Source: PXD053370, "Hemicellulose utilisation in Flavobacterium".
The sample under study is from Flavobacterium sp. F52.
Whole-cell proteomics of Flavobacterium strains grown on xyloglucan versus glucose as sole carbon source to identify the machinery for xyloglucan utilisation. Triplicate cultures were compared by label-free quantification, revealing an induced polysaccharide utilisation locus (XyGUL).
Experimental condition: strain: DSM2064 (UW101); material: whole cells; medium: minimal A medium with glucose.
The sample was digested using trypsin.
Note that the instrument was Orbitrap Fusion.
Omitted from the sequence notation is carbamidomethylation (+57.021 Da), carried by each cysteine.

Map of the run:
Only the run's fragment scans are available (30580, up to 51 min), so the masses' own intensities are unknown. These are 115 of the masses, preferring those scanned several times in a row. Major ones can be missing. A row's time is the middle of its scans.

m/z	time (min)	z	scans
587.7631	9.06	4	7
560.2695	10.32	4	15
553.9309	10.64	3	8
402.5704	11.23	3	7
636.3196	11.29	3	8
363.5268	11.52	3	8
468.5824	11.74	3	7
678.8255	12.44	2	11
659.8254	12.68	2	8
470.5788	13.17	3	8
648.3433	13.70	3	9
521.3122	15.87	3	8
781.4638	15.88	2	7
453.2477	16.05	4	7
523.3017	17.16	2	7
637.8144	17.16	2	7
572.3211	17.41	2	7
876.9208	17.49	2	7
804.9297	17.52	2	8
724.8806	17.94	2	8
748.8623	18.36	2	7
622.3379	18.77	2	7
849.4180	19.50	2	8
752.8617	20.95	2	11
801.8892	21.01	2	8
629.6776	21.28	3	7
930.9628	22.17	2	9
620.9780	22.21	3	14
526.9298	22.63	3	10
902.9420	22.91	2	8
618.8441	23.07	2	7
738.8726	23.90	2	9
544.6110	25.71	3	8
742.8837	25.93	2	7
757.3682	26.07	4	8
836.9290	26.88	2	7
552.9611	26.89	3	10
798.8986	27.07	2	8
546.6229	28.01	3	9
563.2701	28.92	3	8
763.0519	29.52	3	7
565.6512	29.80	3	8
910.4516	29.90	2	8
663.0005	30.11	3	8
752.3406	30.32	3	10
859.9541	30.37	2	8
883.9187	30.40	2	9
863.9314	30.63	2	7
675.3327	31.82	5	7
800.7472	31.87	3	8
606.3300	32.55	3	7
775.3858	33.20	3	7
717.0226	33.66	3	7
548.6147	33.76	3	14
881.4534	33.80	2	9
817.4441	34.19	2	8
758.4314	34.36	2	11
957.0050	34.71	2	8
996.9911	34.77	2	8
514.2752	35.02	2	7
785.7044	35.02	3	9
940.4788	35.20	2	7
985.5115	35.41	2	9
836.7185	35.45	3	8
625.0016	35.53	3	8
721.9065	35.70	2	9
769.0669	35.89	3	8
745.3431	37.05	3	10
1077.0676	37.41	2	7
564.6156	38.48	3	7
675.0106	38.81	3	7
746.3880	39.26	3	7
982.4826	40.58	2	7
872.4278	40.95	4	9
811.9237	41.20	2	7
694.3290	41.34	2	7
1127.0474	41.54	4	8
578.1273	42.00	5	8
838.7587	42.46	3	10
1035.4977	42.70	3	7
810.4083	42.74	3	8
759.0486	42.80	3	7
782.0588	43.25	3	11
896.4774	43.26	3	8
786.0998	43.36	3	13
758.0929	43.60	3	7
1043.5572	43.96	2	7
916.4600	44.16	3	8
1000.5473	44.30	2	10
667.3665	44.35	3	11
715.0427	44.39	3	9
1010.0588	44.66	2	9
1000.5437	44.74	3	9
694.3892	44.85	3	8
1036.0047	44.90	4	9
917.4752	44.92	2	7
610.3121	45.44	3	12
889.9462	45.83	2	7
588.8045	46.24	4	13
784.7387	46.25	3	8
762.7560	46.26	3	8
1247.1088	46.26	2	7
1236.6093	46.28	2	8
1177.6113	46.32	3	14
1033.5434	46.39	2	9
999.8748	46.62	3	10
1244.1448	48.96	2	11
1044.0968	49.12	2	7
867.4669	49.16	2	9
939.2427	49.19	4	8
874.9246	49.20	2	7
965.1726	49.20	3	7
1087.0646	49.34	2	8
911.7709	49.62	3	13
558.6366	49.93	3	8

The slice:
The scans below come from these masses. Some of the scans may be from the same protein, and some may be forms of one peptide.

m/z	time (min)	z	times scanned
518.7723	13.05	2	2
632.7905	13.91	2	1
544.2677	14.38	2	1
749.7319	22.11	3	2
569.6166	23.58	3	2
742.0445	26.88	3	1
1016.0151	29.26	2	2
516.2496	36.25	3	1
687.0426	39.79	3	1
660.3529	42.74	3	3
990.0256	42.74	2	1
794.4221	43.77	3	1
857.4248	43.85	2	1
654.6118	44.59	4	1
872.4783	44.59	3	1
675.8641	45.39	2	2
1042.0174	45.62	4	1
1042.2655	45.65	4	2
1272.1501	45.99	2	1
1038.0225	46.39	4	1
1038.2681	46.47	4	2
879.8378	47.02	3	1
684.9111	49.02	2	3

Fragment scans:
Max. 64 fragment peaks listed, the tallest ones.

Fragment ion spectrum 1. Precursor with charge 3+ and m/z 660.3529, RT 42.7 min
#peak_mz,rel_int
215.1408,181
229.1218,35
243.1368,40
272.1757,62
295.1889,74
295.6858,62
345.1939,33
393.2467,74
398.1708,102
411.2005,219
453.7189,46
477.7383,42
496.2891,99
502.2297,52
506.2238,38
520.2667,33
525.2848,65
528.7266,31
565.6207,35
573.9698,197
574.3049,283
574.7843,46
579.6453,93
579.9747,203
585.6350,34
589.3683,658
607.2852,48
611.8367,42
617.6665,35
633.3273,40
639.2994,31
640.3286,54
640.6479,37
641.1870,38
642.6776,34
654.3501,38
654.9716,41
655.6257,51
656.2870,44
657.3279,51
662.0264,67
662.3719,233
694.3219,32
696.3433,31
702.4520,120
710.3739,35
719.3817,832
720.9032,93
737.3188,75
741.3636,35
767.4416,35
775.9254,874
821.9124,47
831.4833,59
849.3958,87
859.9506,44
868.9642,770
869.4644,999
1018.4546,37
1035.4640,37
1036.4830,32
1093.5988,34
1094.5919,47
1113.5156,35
Top candidate: EIWIDTKFDEIPVFVK
ID confidence: 99%
Alternative assignments: n/a
Ions assigned:
y14²⁺ iso1	869.4644
y13²⁺	775.9254
y12²⁺	719.3817
y14²⁺	868.9642
y5	589.3683
b3-H2O	411.2005
a2	215.1408
y6	702.4520
y14³⁺	579.6453
y3	393.2467
y5²⁺	295.1889
b5	657.3279
b9²⁺	574.7843
y14-H2O²⁺	859.9506
b2	243.1368
p-H2O³⁺	654.3501
y12-H2O²⁺	710.3739
y9	1093.5988
b10²⁺	639.2994

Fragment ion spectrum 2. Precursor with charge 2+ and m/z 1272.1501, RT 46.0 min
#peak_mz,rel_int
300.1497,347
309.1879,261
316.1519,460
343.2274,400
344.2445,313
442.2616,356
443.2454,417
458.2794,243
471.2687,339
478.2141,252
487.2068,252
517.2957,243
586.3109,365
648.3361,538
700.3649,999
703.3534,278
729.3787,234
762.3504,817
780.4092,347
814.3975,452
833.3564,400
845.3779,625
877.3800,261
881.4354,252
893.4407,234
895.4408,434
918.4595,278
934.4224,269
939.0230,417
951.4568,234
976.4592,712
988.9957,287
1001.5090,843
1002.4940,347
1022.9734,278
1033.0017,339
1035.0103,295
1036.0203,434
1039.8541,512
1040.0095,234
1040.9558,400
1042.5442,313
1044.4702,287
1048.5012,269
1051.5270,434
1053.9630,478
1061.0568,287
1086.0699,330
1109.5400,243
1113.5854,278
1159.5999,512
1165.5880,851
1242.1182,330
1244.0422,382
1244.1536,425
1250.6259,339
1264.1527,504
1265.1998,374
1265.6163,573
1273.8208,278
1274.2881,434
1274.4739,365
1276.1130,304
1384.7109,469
Top candidate: TLINGFDDVALLGTIWNNENPVK
ID confidence: 90%
Alternative assignments: n/a
Ions assigned:
y6	700.3649
b11	1159.5999
y12	1384.7109
y7	814.3975
y19²⁺	1051.5270
y3	343.2274
y5	586.3109
b4	442.2616
y19-H2O²⁺	1042.5442
y9	1113.5854

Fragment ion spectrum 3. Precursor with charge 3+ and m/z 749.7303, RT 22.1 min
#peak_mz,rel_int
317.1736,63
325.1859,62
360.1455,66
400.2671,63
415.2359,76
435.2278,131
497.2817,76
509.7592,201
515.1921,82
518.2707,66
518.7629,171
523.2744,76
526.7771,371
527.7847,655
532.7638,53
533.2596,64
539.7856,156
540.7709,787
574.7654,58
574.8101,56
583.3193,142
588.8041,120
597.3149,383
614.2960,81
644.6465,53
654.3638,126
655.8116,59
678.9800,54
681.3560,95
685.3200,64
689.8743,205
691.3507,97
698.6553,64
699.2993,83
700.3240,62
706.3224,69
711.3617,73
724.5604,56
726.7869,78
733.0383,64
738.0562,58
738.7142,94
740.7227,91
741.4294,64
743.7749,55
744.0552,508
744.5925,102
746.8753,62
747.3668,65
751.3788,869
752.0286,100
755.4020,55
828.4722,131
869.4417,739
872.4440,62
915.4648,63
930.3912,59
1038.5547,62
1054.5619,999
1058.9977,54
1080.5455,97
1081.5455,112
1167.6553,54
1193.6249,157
Top candidate: RPTGELTNPNLPESINNPRK
ID confidence: 90%
Alternative assignments: n/a
Ions assigned:
y9	1054.5619
b10²⁺	540.7709
b8	869.4417
y9²⁺	527.7847
p-NH3³⁺	744.0552
b11²⁺	597.3149
y12²⁺	689.8743
b11	1193.6249
b8²⁺	435.2278
y7	828.4722
b6	654.3638
b11-NH3²⁺	588.8041
b10 iso1	1081.5455
b10	1080.5455
y12-NH3²⁺	681.3560
y4-NH3	497.2817
y6	741.4294
y3	400.2671
b17-H2O²⁺	915.4648
int. PNL	325.1859
b7	755.4020
y10	1167.6553

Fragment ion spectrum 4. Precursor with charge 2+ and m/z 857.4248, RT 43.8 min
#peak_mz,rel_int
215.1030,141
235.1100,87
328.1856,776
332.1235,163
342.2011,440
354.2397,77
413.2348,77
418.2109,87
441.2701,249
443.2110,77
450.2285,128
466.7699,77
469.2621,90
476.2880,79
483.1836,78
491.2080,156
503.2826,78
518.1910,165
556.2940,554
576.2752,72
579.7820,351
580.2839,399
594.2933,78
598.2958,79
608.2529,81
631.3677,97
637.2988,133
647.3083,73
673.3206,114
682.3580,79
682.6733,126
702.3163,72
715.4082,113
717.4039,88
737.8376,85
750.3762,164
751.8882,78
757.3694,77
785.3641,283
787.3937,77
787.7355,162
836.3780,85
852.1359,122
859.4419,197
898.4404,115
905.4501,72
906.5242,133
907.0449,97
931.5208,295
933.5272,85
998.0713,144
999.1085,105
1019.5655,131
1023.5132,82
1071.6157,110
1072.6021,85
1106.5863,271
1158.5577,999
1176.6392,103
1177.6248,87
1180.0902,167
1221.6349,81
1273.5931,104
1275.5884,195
Top candidate: DVILDPYLGMFSTSR
ID confidence: 99%
Alternative assignments: n/a
Ions assigned:
y10	1158.5577
b3	328.1856
b5	556.2940
int. ILD	342.2011
y10²⁺ iso1	580.2839
y10²⁺	579.7820
y7	785.3641
b4	441.2701
y13²⁺	750.3762
b2	215.1030
y11²⁺	637.2988
y4	450.2285
y8	898.4404
y11	1273.5931

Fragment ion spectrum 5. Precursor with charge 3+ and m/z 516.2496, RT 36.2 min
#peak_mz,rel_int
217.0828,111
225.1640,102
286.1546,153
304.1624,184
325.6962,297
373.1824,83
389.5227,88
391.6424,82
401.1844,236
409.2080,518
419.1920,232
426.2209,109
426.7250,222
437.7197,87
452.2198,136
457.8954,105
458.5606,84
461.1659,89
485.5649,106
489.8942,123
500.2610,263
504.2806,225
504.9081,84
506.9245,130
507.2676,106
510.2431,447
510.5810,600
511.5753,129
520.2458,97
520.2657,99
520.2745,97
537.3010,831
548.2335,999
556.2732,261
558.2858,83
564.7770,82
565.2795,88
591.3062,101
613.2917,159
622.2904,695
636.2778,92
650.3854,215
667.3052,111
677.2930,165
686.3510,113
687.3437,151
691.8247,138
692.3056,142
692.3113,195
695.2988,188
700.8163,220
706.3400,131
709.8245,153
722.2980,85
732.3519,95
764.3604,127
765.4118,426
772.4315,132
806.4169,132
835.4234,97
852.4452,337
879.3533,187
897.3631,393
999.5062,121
Top candidate: no reliable match

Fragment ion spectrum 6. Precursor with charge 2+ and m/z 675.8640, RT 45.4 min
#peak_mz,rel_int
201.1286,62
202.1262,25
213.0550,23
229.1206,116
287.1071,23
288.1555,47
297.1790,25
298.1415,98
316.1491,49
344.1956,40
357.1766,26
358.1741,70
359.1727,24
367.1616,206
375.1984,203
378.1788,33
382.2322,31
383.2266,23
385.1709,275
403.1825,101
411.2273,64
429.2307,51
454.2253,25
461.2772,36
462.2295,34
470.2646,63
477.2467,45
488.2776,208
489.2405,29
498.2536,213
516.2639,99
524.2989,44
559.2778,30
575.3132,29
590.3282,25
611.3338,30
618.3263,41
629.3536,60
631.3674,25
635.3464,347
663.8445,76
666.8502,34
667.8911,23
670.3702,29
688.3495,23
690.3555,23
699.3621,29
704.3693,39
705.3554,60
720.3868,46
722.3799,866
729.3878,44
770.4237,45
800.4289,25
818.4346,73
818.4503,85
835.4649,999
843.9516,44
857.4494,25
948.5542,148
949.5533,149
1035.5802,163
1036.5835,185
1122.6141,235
Top candidate: DLSSILSFINNK
ID confidence: 99%
Alternative assignments: n/a
Ions assigned:
y7	835.4649
y6	722.3799
y5	635.3464
b4-H2O	385.1709
y10	1122.6141
b5-H2O	498.2536
y4	488.2776
y3	375.1984
y9 iso1	1036.5835
y9	1035.5802
y8 iso1	949.5533
y8	948.5542
b2	229.1206
b4	403.1825
b5	516.2639
b3-H2O	298.1415
y7-NH3	818.4346
y3-NH3	358.1741
b6	629.3536
y6-NH3	705.3554
b3	316.1491
a3	288.1555
y5-NH3	618.3263
y6-H2O	704.3693
int. ILSF	461.2772
p-H2O²⁺	666.8502
b6-H2O	611.3338
int. FINN	489.2405

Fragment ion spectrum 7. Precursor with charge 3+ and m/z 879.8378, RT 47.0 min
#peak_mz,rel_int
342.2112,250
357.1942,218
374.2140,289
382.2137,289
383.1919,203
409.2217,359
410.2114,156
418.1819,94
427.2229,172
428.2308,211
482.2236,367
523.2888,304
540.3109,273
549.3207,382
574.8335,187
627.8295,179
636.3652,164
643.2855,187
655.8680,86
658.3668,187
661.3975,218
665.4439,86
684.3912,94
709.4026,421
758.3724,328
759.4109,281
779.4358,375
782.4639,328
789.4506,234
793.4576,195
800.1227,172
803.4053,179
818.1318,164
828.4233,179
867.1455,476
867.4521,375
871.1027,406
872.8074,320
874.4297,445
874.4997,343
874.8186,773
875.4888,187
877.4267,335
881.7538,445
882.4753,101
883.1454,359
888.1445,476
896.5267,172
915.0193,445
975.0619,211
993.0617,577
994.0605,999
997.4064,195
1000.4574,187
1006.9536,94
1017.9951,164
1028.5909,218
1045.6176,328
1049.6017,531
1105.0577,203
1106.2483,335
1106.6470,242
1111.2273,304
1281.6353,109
Top candidate: LGANAILGVSLAAAKAAANELGLPLYR
ID confidence: 90%
Alternative assignments: n/a
Protein: Enolase (eno, A0A1G5J9T9, Flavobacterium anhuiense)
Ions assigned:
y20²⁺	993.0617
y21²⁺	1049.6017
y18²⁺	915.0193
y15²⁺	779.4358
b5-H2O	409.2217
b18²⁺	782.4639
b23²⁺	1045.6176
b6-NH3	523.2888
b6	540.3109
int. AAAK	342.2112
y5	661.3975
b5	427.2229
b10	896.5267
b7-NH3	636.3652
b5-NH3	410.2114

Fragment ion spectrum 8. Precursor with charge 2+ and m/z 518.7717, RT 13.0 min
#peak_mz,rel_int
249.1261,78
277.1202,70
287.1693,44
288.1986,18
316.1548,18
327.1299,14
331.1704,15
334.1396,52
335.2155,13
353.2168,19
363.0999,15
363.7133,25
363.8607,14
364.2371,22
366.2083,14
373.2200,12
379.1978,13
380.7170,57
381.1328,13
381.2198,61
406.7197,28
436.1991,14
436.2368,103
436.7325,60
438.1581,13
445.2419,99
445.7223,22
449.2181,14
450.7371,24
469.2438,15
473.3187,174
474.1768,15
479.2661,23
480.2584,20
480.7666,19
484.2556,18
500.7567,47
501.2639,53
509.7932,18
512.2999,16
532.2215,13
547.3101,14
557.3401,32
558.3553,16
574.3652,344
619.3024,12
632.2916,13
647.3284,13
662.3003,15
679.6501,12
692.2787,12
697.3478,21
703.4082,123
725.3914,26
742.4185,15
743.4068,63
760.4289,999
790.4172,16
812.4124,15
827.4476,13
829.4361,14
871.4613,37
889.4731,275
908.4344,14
Top candidate: FEGETGKIR
ID confidence: 99%
Alternative assignments: n/a
Protein: Enolase (eno, A0A1G5J9T9, Flavobacterium anhuiense)
Ions assigned:
y7	760.4289
y5	574.3652
y8	889.4731
y4	473.3187
y6	703.4082
y8-H2O²⁺	436.2368
y8²⁺	445.2419
a2	249.1261
b2	277.1202
y7-NH3	743.4068
y7²⁺	380.7170
b3	334.1396
int. TGK	287.1693
y8-H2O	871.4613
y5-NH3	557.3401
y2	288.1986
y7-H2O	742.4185

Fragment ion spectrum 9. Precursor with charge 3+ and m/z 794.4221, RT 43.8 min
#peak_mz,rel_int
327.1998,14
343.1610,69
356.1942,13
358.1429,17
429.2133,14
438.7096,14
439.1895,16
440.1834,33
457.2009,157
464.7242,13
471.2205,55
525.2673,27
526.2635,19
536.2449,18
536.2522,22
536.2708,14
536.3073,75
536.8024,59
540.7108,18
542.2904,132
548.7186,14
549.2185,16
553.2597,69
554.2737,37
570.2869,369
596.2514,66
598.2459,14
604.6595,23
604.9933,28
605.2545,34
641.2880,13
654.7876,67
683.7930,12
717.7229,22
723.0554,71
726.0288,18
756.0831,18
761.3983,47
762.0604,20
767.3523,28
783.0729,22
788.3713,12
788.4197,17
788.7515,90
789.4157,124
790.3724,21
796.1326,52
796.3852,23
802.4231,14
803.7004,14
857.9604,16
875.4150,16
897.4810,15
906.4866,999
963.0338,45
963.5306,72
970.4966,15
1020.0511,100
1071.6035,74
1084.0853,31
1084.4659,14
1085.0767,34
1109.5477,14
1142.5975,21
Top candidate: VDQNIPIEDVAGTVKDLIQEGK
ID confidence: 90%
Alternative assignments: n/a
Ions assigned:
y17²⁺	906.4866
b5	570.2869
b4	457.2009
a5	542.2904
y19²⁺	1020.0511
p-NH3³⁺	788.7515
y18²⁺ iso1	963.5306
y20³⁺	723.0554
b5-NH3	553.2597
b3	343.1610
int. DQNI	471.2205
y21³⁺	761.3983
y18²⁺	963.0338
b4-NH3	440.1834
y20²⁺	1084.0853
p-H2O³⁺	788.4197
b4-H2O	439.1895
y16²⁺	857.9604
y17-H2O²⁺	897.4810
y7	802.4231
b21-NH3²⁺	1109.5477
int. QNI	356.1942

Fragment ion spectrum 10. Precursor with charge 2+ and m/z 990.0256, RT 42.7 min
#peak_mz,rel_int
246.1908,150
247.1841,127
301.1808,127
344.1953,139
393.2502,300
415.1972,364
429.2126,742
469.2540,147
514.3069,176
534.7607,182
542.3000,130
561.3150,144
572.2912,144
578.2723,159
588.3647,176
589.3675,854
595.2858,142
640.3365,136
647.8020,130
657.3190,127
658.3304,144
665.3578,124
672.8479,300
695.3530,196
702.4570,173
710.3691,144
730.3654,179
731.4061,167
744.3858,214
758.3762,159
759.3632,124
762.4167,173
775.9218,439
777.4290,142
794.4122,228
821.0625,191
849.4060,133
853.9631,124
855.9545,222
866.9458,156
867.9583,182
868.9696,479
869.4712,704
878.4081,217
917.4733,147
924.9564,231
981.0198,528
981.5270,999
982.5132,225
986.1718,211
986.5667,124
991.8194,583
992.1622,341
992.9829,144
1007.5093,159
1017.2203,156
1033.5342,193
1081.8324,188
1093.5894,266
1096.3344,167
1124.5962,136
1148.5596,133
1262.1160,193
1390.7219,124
The same neutral mass as scan 1, at another charge and at about the same time. The peaks in common include that scan's b5, y3, y5, y6, y9, y13²⁺ and y14²⁺.
Top candidate: EIWIDTKFDEIPVFVK
ID confidence: 99%
Alternative assignments: n/a
Ions assigned:
p-NH3²⁺	981.5270
y5	589.3675
b3	429.2126
y14²⁺ iso1	869.4712
p-H2O²⁺	981.0198
y14²⁺	868.9696
y13²⁺	775.9218
int. WID	415.1972
y3	393.2502
y9	1093.5894
b12²⁺	744.3858
b8	1033.5342
y6	702.4570
b6	758.3762
y12-H2O²⁺	710.3691
int. PVF	344.1953
b9	1148.5596
b4	542.3000
b5	657.3190

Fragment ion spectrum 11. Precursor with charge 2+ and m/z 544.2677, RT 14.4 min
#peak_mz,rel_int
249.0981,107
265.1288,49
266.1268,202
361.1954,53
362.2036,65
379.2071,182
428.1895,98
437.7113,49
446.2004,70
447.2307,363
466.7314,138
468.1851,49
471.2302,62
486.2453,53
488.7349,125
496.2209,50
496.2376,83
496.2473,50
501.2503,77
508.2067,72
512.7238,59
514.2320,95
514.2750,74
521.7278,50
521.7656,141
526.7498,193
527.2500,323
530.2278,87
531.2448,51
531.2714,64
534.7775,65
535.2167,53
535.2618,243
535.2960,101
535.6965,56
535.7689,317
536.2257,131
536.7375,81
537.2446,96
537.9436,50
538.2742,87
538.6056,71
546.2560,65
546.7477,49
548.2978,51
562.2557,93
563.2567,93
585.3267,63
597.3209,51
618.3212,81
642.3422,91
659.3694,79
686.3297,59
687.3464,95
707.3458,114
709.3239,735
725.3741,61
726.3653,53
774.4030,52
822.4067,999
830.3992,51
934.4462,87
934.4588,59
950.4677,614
Top candidate: HQIFDGTNR
ID confidence: 99%
Alternative assignments: n/a
Ions assigned:
y7	822.4067
y6	709.3239
y8	950.4677
y4	447.2307
p-H2O²⁺	535.2618
b2	266.1268
b3	379.2071
y8-H2O²⁺	466.7314
b2-NH3	249.0981
y5	562.2557
b3-H2O	361.1954

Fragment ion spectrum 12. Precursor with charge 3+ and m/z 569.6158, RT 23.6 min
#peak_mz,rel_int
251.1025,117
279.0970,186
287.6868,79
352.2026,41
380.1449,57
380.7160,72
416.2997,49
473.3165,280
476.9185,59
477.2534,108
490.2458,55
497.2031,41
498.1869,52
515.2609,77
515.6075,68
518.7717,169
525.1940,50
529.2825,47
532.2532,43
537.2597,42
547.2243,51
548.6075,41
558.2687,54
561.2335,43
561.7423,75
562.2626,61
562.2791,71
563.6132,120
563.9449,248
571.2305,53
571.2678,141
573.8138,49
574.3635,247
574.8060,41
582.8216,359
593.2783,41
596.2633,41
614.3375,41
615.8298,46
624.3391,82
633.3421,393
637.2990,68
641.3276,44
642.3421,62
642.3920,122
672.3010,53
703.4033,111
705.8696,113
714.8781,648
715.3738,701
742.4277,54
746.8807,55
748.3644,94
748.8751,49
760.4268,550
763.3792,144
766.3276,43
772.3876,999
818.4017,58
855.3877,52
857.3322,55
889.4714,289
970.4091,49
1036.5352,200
Relative to scan 8, the neutral mass is about 670.30 Da heavier. Shared peaks include that scan's y4, y5, y6, y7, y7²⁺ and y8.
Top candidate: YDYTKFEGETGKIR
ID confidence: 99%
Alternative assignments: n/a
Protein: Enolase (eno, A0A1G5J9T9, Flavobacterium anhuiense)
Ions assigned:
y13²⁺	772.3876
y12²⁺ iso1	715.3738
y12²⁺	714.8781
y7	760.4268
y11²⁺	633.3421
y10²⁺	582.8216
y8	889.4714
y4	473.3165
p-NH3³⁺	563.9449
y5	574.3635
y9	1036.5352
b2	279.0970
y9²⁺	518.7717
y13-H2O²⁺	763.3792
p-H2O³⁺	563.6132
a2	251.1025
y12-H2O²⁺	705.8696
y6	703.4033
y11-H2O²⁺	624.3391
y5²⁺	287.6868
y13³⁺	515.2609
y7²⁺	380.7160
y12³⁺	476.9185
int. DYT	380.1449
y7-H2O	742.4277
b4-H2O	525.1940
y3	416.2997
y10-H2O²⁺	573.8138
y6²⁺	352.2026

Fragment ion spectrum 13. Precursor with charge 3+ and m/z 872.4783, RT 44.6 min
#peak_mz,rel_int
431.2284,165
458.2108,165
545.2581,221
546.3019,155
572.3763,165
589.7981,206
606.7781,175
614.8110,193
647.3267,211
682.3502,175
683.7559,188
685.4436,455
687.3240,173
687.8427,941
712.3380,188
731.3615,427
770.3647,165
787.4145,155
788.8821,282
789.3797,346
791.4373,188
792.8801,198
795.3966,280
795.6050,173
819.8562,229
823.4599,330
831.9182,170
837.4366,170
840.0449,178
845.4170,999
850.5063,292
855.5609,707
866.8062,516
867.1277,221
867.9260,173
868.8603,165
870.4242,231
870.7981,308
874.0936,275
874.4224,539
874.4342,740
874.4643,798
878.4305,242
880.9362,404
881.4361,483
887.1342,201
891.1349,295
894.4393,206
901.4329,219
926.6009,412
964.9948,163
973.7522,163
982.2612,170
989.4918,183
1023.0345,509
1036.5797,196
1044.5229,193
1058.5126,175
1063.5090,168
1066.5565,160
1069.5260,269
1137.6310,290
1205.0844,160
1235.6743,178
Top candidate: FPVSNEKDLTDKSDIAGILAQLLK
ID confidence: 90%
Alternative assignments: n/a
Ions assigned:
b15²⁺	845.4170
b12²⁺	687.8427
y8	855.5609
p-NH3³⁺	866.8062
b16²⁺ iso1	881.4361
b13²⁺	731.3615
y9	926.6009
b16²⁺	880.9362
b14²⁺ iso1	789.3797
y23³⁺	823.4599
b14²⁺	788.8821
b4	431.2284
y5	572.3763

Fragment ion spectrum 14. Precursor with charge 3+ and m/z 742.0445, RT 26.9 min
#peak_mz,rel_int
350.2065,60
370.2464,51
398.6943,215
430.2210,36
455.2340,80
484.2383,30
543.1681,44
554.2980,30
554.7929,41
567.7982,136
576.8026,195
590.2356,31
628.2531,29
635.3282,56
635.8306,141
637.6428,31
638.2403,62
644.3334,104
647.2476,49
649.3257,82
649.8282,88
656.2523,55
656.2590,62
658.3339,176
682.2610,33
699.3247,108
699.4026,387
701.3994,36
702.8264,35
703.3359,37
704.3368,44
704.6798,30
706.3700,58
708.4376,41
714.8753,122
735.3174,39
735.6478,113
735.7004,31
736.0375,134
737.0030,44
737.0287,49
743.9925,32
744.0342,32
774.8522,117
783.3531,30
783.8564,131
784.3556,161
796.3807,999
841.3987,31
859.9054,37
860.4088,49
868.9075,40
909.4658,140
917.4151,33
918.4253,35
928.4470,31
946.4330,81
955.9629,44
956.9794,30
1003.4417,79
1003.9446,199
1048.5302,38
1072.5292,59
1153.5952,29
Top candidate: KLQPQIDGGNTYLPSGAYSSK
ID confidence: 90%
Alternative assignments: n/a
Ions assigned:
y8	796.3807
y8²⁺	398.6943
b11²⁺	576.8026
b12²⁺	658.3339
y9	909.4658
b11-H2O²⁺	567.7982
p-H2O³⁺	736.0375
b13²⁺	714.8753
y7	699.3247
b12-H2O²⁺ iso1	649.8282
b12-H2O²⁺	649.3257
y9²⁺	455.2340
y10	1072.5292
b3	370.2464
b6	708.4376
y4	484.2383

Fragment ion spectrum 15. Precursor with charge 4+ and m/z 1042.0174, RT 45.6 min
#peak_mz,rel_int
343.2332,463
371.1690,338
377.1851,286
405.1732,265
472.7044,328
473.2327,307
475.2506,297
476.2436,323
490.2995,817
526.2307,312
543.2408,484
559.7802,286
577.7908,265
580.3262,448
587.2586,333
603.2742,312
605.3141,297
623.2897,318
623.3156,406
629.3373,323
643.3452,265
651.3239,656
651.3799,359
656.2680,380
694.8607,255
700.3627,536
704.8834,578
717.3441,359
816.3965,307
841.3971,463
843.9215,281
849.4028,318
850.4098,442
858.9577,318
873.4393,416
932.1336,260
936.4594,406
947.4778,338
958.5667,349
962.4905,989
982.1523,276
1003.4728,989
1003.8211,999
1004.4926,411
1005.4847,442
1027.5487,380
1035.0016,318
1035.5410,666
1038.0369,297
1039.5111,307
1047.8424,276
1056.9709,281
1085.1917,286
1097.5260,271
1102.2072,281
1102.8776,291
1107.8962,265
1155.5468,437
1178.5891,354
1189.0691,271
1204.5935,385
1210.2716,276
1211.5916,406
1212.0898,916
Top candidate: YVGGVSANTLPVPMMNIINGGSHSDAPIAFQEFM(ox)IFPVK
ID confidence: 60%
Alternative assignments: n/a
Protein: Enolase (eno, A0A1G5J9T9, Flavobacterium anhuiense), if the peptide is right
Ions assigned:
b10	962.4905
y4	490.2995
y10²⁺	651.3239
y3	343.2332
b23²⁺	1155.5468
b5	476.2436
b9	849.4028
b4	377.1851
y20²⁺	1097.5260
y9²⁺	577.7908

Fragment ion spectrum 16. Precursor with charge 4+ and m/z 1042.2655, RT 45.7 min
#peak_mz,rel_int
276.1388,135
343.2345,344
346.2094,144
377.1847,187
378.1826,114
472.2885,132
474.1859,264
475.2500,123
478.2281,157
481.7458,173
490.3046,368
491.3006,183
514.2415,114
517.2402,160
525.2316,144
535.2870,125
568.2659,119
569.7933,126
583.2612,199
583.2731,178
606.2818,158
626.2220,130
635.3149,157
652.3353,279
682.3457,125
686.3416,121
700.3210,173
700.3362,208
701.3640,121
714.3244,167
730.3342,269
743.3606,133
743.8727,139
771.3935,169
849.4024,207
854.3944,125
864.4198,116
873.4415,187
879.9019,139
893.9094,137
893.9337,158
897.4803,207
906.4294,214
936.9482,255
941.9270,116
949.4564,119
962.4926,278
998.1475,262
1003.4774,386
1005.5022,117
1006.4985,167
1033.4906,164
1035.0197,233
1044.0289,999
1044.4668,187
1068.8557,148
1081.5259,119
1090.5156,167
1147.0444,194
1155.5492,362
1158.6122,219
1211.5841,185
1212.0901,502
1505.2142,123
Top candidate: YVGGVSANTLPVPMMNIIN(deam)GGSHSDAPIAFQEFM(ox)IFPVK
ID confidence: 55%
Alternative assignments: n/a
Protein: Enolase (eno, A0A1G5J9T9, Flavobacterium anhuiense), if the peptide is right
Ions assigned:
y22²⁺ iso1	1212.0901
y27³⁺	1003.4774
y4	490.3046
y3	343.2345
b10	962.4926
int. PMMN	474.1859
b12	1158.6122
b9	849.4024
y7	897.4803
b23-H2O²⁺	1147.0444
b4	377.1847
y22²⁺	1211.5841
y29³⁺	1068.8557
y4-H2O	472.2885

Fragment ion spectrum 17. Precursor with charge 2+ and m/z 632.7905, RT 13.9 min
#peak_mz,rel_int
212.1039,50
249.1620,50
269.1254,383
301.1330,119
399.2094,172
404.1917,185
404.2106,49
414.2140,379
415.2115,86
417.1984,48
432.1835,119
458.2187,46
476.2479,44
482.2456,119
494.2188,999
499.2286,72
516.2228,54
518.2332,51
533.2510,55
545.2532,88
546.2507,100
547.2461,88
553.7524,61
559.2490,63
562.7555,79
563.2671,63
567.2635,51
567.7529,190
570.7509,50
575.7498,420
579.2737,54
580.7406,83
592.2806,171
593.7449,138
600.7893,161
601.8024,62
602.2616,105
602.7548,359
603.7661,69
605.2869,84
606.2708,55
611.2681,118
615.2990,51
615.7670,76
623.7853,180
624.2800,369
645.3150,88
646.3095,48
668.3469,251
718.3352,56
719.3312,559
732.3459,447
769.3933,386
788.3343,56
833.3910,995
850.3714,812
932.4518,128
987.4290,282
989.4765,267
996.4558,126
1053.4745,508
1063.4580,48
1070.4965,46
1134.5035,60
Top candidate: (+26)-NAGYTSVM(ox)SHR
ID confidence: 85%
Alternative assignments: n/a
Protein: Enolase (eno, A0A1G5J9T9, Flavobacterium anhuiense)
Ions assigned:
y7	833.3910
b7	719.3312
y9	1053.4745
y6	732.3459
y7-CH4SO	769.3933
b3	269.1254
p-NH3²⁺	624.2800
y9-CH4SO	989.4765
y6-CH4SO	668.3469
a4	404.1917
p-H2O²⁺	623.7853
y3	399.2094
p-CH4SO²⁺	600.7893
y8-CH4SO	932.4518
y8	996.4558
b4	432.1835
y4-CH4SO	482.2456
b6-H2O	602.2616
y4	546.2507
y5	645.3150
y10²⁺	562.7555
y10-H2O²⁺	553.7524
y9-H2O²⁺	518.2332
b2	212.1039
y7²⁺	417.1984

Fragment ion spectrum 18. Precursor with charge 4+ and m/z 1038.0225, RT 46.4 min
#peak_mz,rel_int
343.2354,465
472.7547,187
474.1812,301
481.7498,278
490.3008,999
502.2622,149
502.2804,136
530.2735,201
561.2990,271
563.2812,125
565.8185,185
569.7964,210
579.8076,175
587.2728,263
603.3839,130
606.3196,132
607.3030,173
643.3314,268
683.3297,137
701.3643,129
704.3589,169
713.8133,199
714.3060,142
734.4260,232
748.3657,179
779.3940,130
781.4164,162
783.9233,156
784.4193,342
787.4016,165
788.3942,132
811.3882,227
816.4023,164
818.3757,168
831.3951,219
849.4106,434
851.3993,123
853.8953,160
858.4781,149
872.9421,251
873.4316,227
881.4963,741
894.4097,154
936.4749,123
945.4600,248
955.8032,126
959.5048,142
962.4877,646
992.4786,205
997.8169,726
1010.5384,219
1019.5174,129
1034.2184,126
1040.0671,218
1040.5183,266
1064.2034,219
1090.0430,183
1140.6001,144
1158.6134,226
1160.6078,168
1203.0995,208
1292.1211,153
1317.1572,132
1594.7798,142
Top candidate: YVGGVSANTLPVPMMNIINGGSHSDAPIAFQEFMIFPVK
ID confidence: 90%
Alternative assignments: n/a
Protein: Enolase (eno, A0A1G5J9T9, Flavobacterium anhuiense)
Ions assigned:
y4	490.3008
y7	881.4963
y27³⁺	997.8169
b10	962.4877
y3	343.2354
b9	849.4106
int. PMMN	474.1812
y10²⁺	643.3314
b10-NH3	945.4600
y6	734.4260
b12	1158.6134
b9-H2O	831.3951
y8	1010.5384
y9²⁺	569.7964
y22²⁺	1203.0995
b8	748.3657
y13²⁺	783.9233
b26²⁺	1292.1211
b12-H2O	1140.6001
y5	603.3839
b6	563.2812

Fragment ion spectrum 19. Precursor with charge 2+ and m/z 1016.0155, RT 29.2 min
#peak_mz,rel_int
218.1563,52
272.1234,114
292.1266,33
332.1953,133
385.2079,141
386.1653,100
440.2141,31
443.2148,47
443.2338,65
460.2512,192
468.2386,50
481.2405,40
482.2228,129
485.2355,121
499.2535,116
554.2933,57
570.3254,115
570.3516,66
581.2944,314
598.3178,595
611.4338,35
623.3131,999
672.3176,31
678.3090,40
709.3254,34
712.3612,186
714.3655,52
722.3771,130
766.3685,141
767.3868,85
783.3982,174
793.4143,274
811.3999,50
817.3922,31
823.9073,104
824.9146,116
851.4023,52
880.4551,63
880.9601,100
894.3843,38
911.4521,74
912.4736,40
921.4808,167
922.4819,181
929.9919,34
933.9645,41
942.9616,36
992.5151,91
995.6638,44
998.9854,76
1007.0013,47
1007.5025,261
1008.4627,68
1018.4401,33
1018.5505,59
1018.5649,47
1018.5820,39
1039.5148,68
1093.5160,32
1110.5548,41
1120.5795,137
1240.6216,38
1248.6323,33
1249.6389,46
Top candidate: GDVINVNAQQAQAVYQNAK
ID confidence: 99%
Alternative assignments: n/a
Ions assigned:
y5	623.3131
b6	598.3178
b6-NH3	581.2944
y7	793.4143
p-NH3²⁺	1007.5025
y4	460.2512
b7	712.3612
y8 iso1	922.4819
b8	783.3982
y8	921.4808
b4	385.2079
b8-NH3	766.3685
y10	1120.5795
y3	332.1953
y6	722.3771
b5-NH3	482.2228
b5	499.2535
a6	570.3254
b3	272.1234
y15²⁺	823.9073
y16²⁺ iso1	880.9601
y9	992.5151
b9	911.4521
b10	1039.5148
y16²⁺	880.4551
p-H2O²⁺	1007.0013
y11 iso1	1249.6389
b11	1110.5548
b5-H2O	481.2405
y17²⁺	929.9919
y11	1248.6323
int. YQ	292.1266
b11-NH3	1093.5160

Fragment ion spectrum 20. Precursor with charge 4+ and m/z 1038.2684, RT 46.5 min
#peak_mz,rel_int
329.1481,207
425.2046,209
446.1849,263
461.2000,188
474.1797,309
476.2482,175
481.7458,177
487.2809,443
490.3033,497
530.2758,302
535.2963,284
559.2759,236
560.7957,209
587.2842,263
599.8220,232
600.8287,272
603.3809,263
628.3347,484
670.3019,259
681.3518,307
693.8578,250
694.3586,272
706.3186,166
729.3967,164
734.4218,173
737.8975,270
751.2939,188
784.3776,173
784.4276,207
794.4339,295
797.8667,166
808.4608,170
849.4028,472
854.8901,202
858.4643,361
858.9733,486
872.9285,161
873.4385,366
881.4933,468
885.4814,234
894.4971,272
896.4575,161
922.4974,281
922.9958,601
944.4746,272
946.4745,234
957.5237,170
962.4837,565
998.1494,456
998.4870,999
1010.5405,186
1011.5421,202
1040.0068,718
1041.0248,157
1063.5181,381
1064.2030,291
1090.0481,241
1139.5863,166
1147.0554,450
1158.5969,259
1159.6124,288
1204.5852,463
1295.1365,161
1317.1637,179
Compared with scan 18, the neutral mass is about 0.98 Da heavier. Shared peaks include scan 18's b9, b10, b12, y4, y5, y6, y7 and y8. Shifted by that mass, divided by the ion's charge: scan 18's y27³⁺ to 998.1494.
Top candidate: YVGGVSANTLPVPMMNIIN(deam)GGSHSDAPIAFQEFMIFPVK
ID confidence: 55%
Alternative assignments: YVGGVSANTLPVPMMNIINGGSHSDAPIAFQ(deam)EFMIFPVK, probability 15%
The fragments leave the site open.
Protein: Enolase (eno, A0A1G5J9T9, Flavobacterium anhuiense), if the peptide is right
Ions assigned (top candidate):
y27³⁺ iso1	998.4870
b10	962.4837
y4	490.3033
b9	849.4028
y7	881.4933
y27³⁺	998.1494
y21²⁺	1147.0554
y29³⁺	1063.5181
int. PMMN	474.1797
b10-H2O	944.4746
y5	603.3809
int. PVPMMN	670.3019
b12	1158.5969
y9-H2O²⁺	560.7957
y8 iso1	1011.5421
y8	1010.5405
y24²⁺	1317.1637
b5	476.2482
y6	734.4218

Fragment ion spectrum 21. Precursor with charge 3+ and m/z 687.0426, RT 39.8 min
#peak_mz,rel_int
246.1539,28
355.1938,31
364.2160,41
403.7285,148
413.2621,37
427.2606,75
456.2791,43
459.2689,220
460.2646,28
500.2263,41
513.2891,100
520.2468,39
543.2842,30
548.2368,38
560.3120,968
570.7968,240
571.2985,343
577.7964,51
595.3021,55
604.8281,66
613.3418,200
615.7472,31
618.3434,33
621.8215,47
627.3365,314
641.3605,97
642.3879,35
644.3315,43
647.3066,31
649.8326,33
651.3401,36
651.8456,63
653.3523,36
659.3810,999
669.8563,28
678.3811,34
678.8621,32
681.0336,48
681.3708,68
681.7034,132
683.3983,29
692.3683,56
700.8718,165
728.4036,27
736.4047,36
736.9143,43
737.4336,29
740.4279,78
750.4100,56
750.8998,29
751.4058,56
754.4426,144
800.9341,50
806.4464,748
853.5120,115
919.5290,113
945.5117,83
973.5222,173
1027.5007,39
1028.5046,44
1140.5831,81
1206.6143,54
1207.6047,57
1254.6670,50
Top candidate: IGDKVQLVGDDLFVTNVAR
ID confidence: 99%
Alternative assignments: n/a
Protein: Enolase (eno, A0A1G5J9T9, Flavobacterium anhuiense)
Ions assigned:
y6	659.3810
y5	560.3120
y7	806.4464
b12²⁺	627.3365
b11²⁺	570.7968
y4	459.2689
y18²⁺	973.5222
b13²⁺	700.8718
y7²⁺	403.7285
b7	754.4426
p-NH3³⁺ iso1	681.7034
b8	853.5120
y8	919.5290
b10²⁺	513.2891
b6	641.3605
b11	1140.5831
b8²⁺	427.2606
p-NH3³⁺	681.3708
b13-NH3²⁺	692.3683
b14²⁺	750.4100
y11-NH3²⁺	595.3021
y11	1206.6143
b15²⁺	800.9341
p-H2O³⁺	681.0336
y12-H2O²⁺	644.3315
y12²⁺	653.3523
b12-H2O²⁺	618.3434
y5-NH3	543.2842
b7-NH3	737.4336
y8²⁺	460.2646
y2	246.1539

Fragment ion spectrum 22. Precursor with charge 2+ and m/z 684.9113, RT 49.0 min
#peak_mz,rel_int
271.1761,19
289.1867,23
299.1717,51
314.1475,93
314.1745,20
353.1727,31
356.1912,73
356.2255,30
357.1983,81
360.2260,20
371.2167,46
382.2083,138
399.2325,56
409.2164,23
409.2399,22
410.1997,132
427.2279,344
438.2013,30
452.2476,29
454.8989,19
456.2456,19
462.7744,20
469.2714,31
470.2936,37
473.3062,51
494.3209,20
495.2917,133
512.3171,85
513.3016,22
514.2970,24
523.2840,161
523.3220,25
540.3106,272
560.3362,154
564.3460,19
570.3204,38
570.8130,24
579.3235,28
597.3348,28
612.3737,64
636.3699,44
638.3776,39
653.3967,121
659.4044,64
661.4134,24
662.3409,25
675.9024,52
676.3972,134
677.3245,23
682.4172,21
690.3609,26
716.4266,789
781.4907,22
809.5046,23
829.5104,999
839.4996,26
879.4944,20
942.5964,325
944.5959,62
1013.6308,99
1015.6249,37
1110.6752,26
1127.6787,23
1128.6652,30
Top candidate: LGANAILGVSLAAAK
ID confidence: 99%
Alternative assignments: n/a
Protein: Enolase (eno, A0A1G5J9T9, Flavobacterium anhuiense)
Ions assigned:
y9	829.5104
y8	716.4266
b5	427.2279
y10	942.5964
b6	540.3106
b6-NH3	523.2840
y6	560.3362
p-NH3²⁺	676.3972
b5-NH3	410.1997
b7	653.3967
y11	1013.6308
a6	512.3171
b4	356.1912
y7	659.4044
a5	399.2325
p-H2O²⁺	675.9024
y5	473.3062
int. NAI	299.1717
b7-NH3	636.3699
y3	289.1867
y12	1127.6787
b5-H2O	409.2164
b10-NH3	879.4944
y4	360.2260
y3-H2O	271.1761
y12²⁺	564.3460

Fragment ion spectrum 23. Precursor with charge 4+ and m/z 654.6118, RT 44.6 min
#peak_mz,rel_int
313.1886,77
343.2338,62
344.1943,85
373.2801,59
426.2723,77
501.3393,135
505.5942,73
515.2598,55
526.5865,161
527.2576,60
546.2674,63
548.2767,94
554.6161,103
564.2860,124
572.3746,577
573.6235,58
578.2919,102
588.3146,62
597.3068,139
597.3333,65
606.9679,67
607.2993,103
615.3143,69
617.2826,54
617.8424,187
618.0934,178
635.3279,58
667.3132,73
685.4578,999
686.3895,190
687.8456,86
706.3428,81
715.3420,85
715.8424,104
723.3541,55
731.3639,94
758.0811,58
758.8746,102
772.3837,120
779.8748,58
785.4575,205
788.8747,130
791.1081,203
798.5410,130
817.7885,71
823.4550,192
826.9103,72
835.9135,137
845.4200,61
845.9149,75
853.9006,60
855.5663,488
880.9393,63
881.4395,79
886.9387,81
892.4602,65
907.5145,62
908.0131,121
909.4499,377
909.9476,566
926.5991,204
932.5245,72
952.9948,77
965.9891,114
The same neutral mass as scan 13, at another charge and at about the same time. Shared peaks include that scan's b13²⁺, b14²⁺, b15²⁺, b16²⁺, y5, y8, y9 and y23³⁺.
Top candidate: FPVSNEKDLTDKSDIAGILAQLLK
ID confidence: 99%
Alternative assignments: n/a
Ions assigned:
y6	685.4578
y5	572.3746
b17²⁺ iso1	909.9476
y8	855.5663
b17²⁺	909.4499
y9	926.5991
y22³⁺	791.1081
y23³⁺	823.4550
y23⁴⁺	617.8424
y23⁴⁺ iso1	618.0934
y4	501.3393
b14²⁺	788.8747
y7	798.5410
y17²⁺ iso1	908.0131
b18²⁺	965.9891
b13²⁺	731.3639
b12²⁺	687.8456
b3	344.1943
b16²⁺ iso1	881.4395
int. LAQ	313.1886
int. ILAQ	426.2723
b15²⁺ iso1	845.9149
b16²⁺	880.9393
y6²⁺	343.2338
y17²⁺	907.5145
b15²⁺	845.4200
b5-H2O	527.2576
y3	373.2801
y21³⁺	758.0811
b14-H2O²⁺	779.8748

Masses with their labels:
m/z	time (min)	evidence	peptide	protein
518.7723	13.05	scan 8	FEGETGKIR	eno
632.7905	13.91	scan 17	(+26)-NAGYTSVM(ox)SHR	eno
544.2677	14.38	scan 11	HQIFDGTNR	-
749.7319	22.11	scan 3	RPTGELTNPNLPESINNPRK	-
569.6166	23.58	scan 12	YDYTKFEGETGKIR	eno
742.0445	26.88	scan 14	KLQPQIDGGNTYLPSGAYSSK	-
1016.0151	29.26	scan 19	GDVINVNAQQAQAVYQNAK	-
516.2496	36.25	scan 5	no label	-
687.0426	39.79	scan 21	IGDKVQLVGDDLFVTNVAR	eno
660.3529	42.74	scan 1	EIWIDTKFDEIPVFVK	-
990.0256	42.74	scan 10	EIWIDTKFDEIPVFVK	-
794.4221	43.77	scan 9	VDQNIPIEDVAGTVKDLIQEGK	-
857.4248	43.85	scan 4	DVILDPYLGMFSTSR	-
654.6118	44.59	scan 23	FPVSNEKDLTDKSDIAGILAQLLK	-
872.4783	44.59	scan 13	FPVSNEKDLTDKSDIAGILAQLLK	-
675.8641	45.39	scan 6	DLSSILSFINNK	-
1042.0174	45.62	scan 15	YVGGVSANTLPVPMMNIINGGSHSDAPIAFQEFM(ox)IFPVK (uncertain)	eno, if the peptide is right
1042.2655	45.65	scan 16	YVGGVSANTLPVPMMNIIN(deam)GGSHSDAPIAFQEFM(ox)IFPVK (uncertain)	eno, if the peptide is right
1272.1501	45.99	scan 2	TLINGFDDVALLGTIWNNENPVK	-
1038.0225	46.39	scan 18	YVGGVSANTLPVPMMNIINGGSHSDAPIAFQEFMIFPVK	eno
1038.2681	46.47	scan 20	YVGGVSANTLPVPMMNIIN(deam)GGSHSDAPIAFQEFMIFPVK (uncertain)	eno, if the peptide is right
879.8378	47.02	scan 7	LGANAILGVSLAAAKAAANELGLPLYR	eno
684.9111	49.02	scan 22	LGANAILGVSLAAAK	eno

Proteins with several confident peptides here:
- Scans 7, 8, 12, 17, 18, 21 and 22: 7 peptides of Enolase (eno, A0A1G5J9T9, Flavobacterium anhuiense). These scans cover residues 105-170, 254-267, 307-325 and 360-370 of its 430 residues. Scans 15, 16 and 20 may belong here too.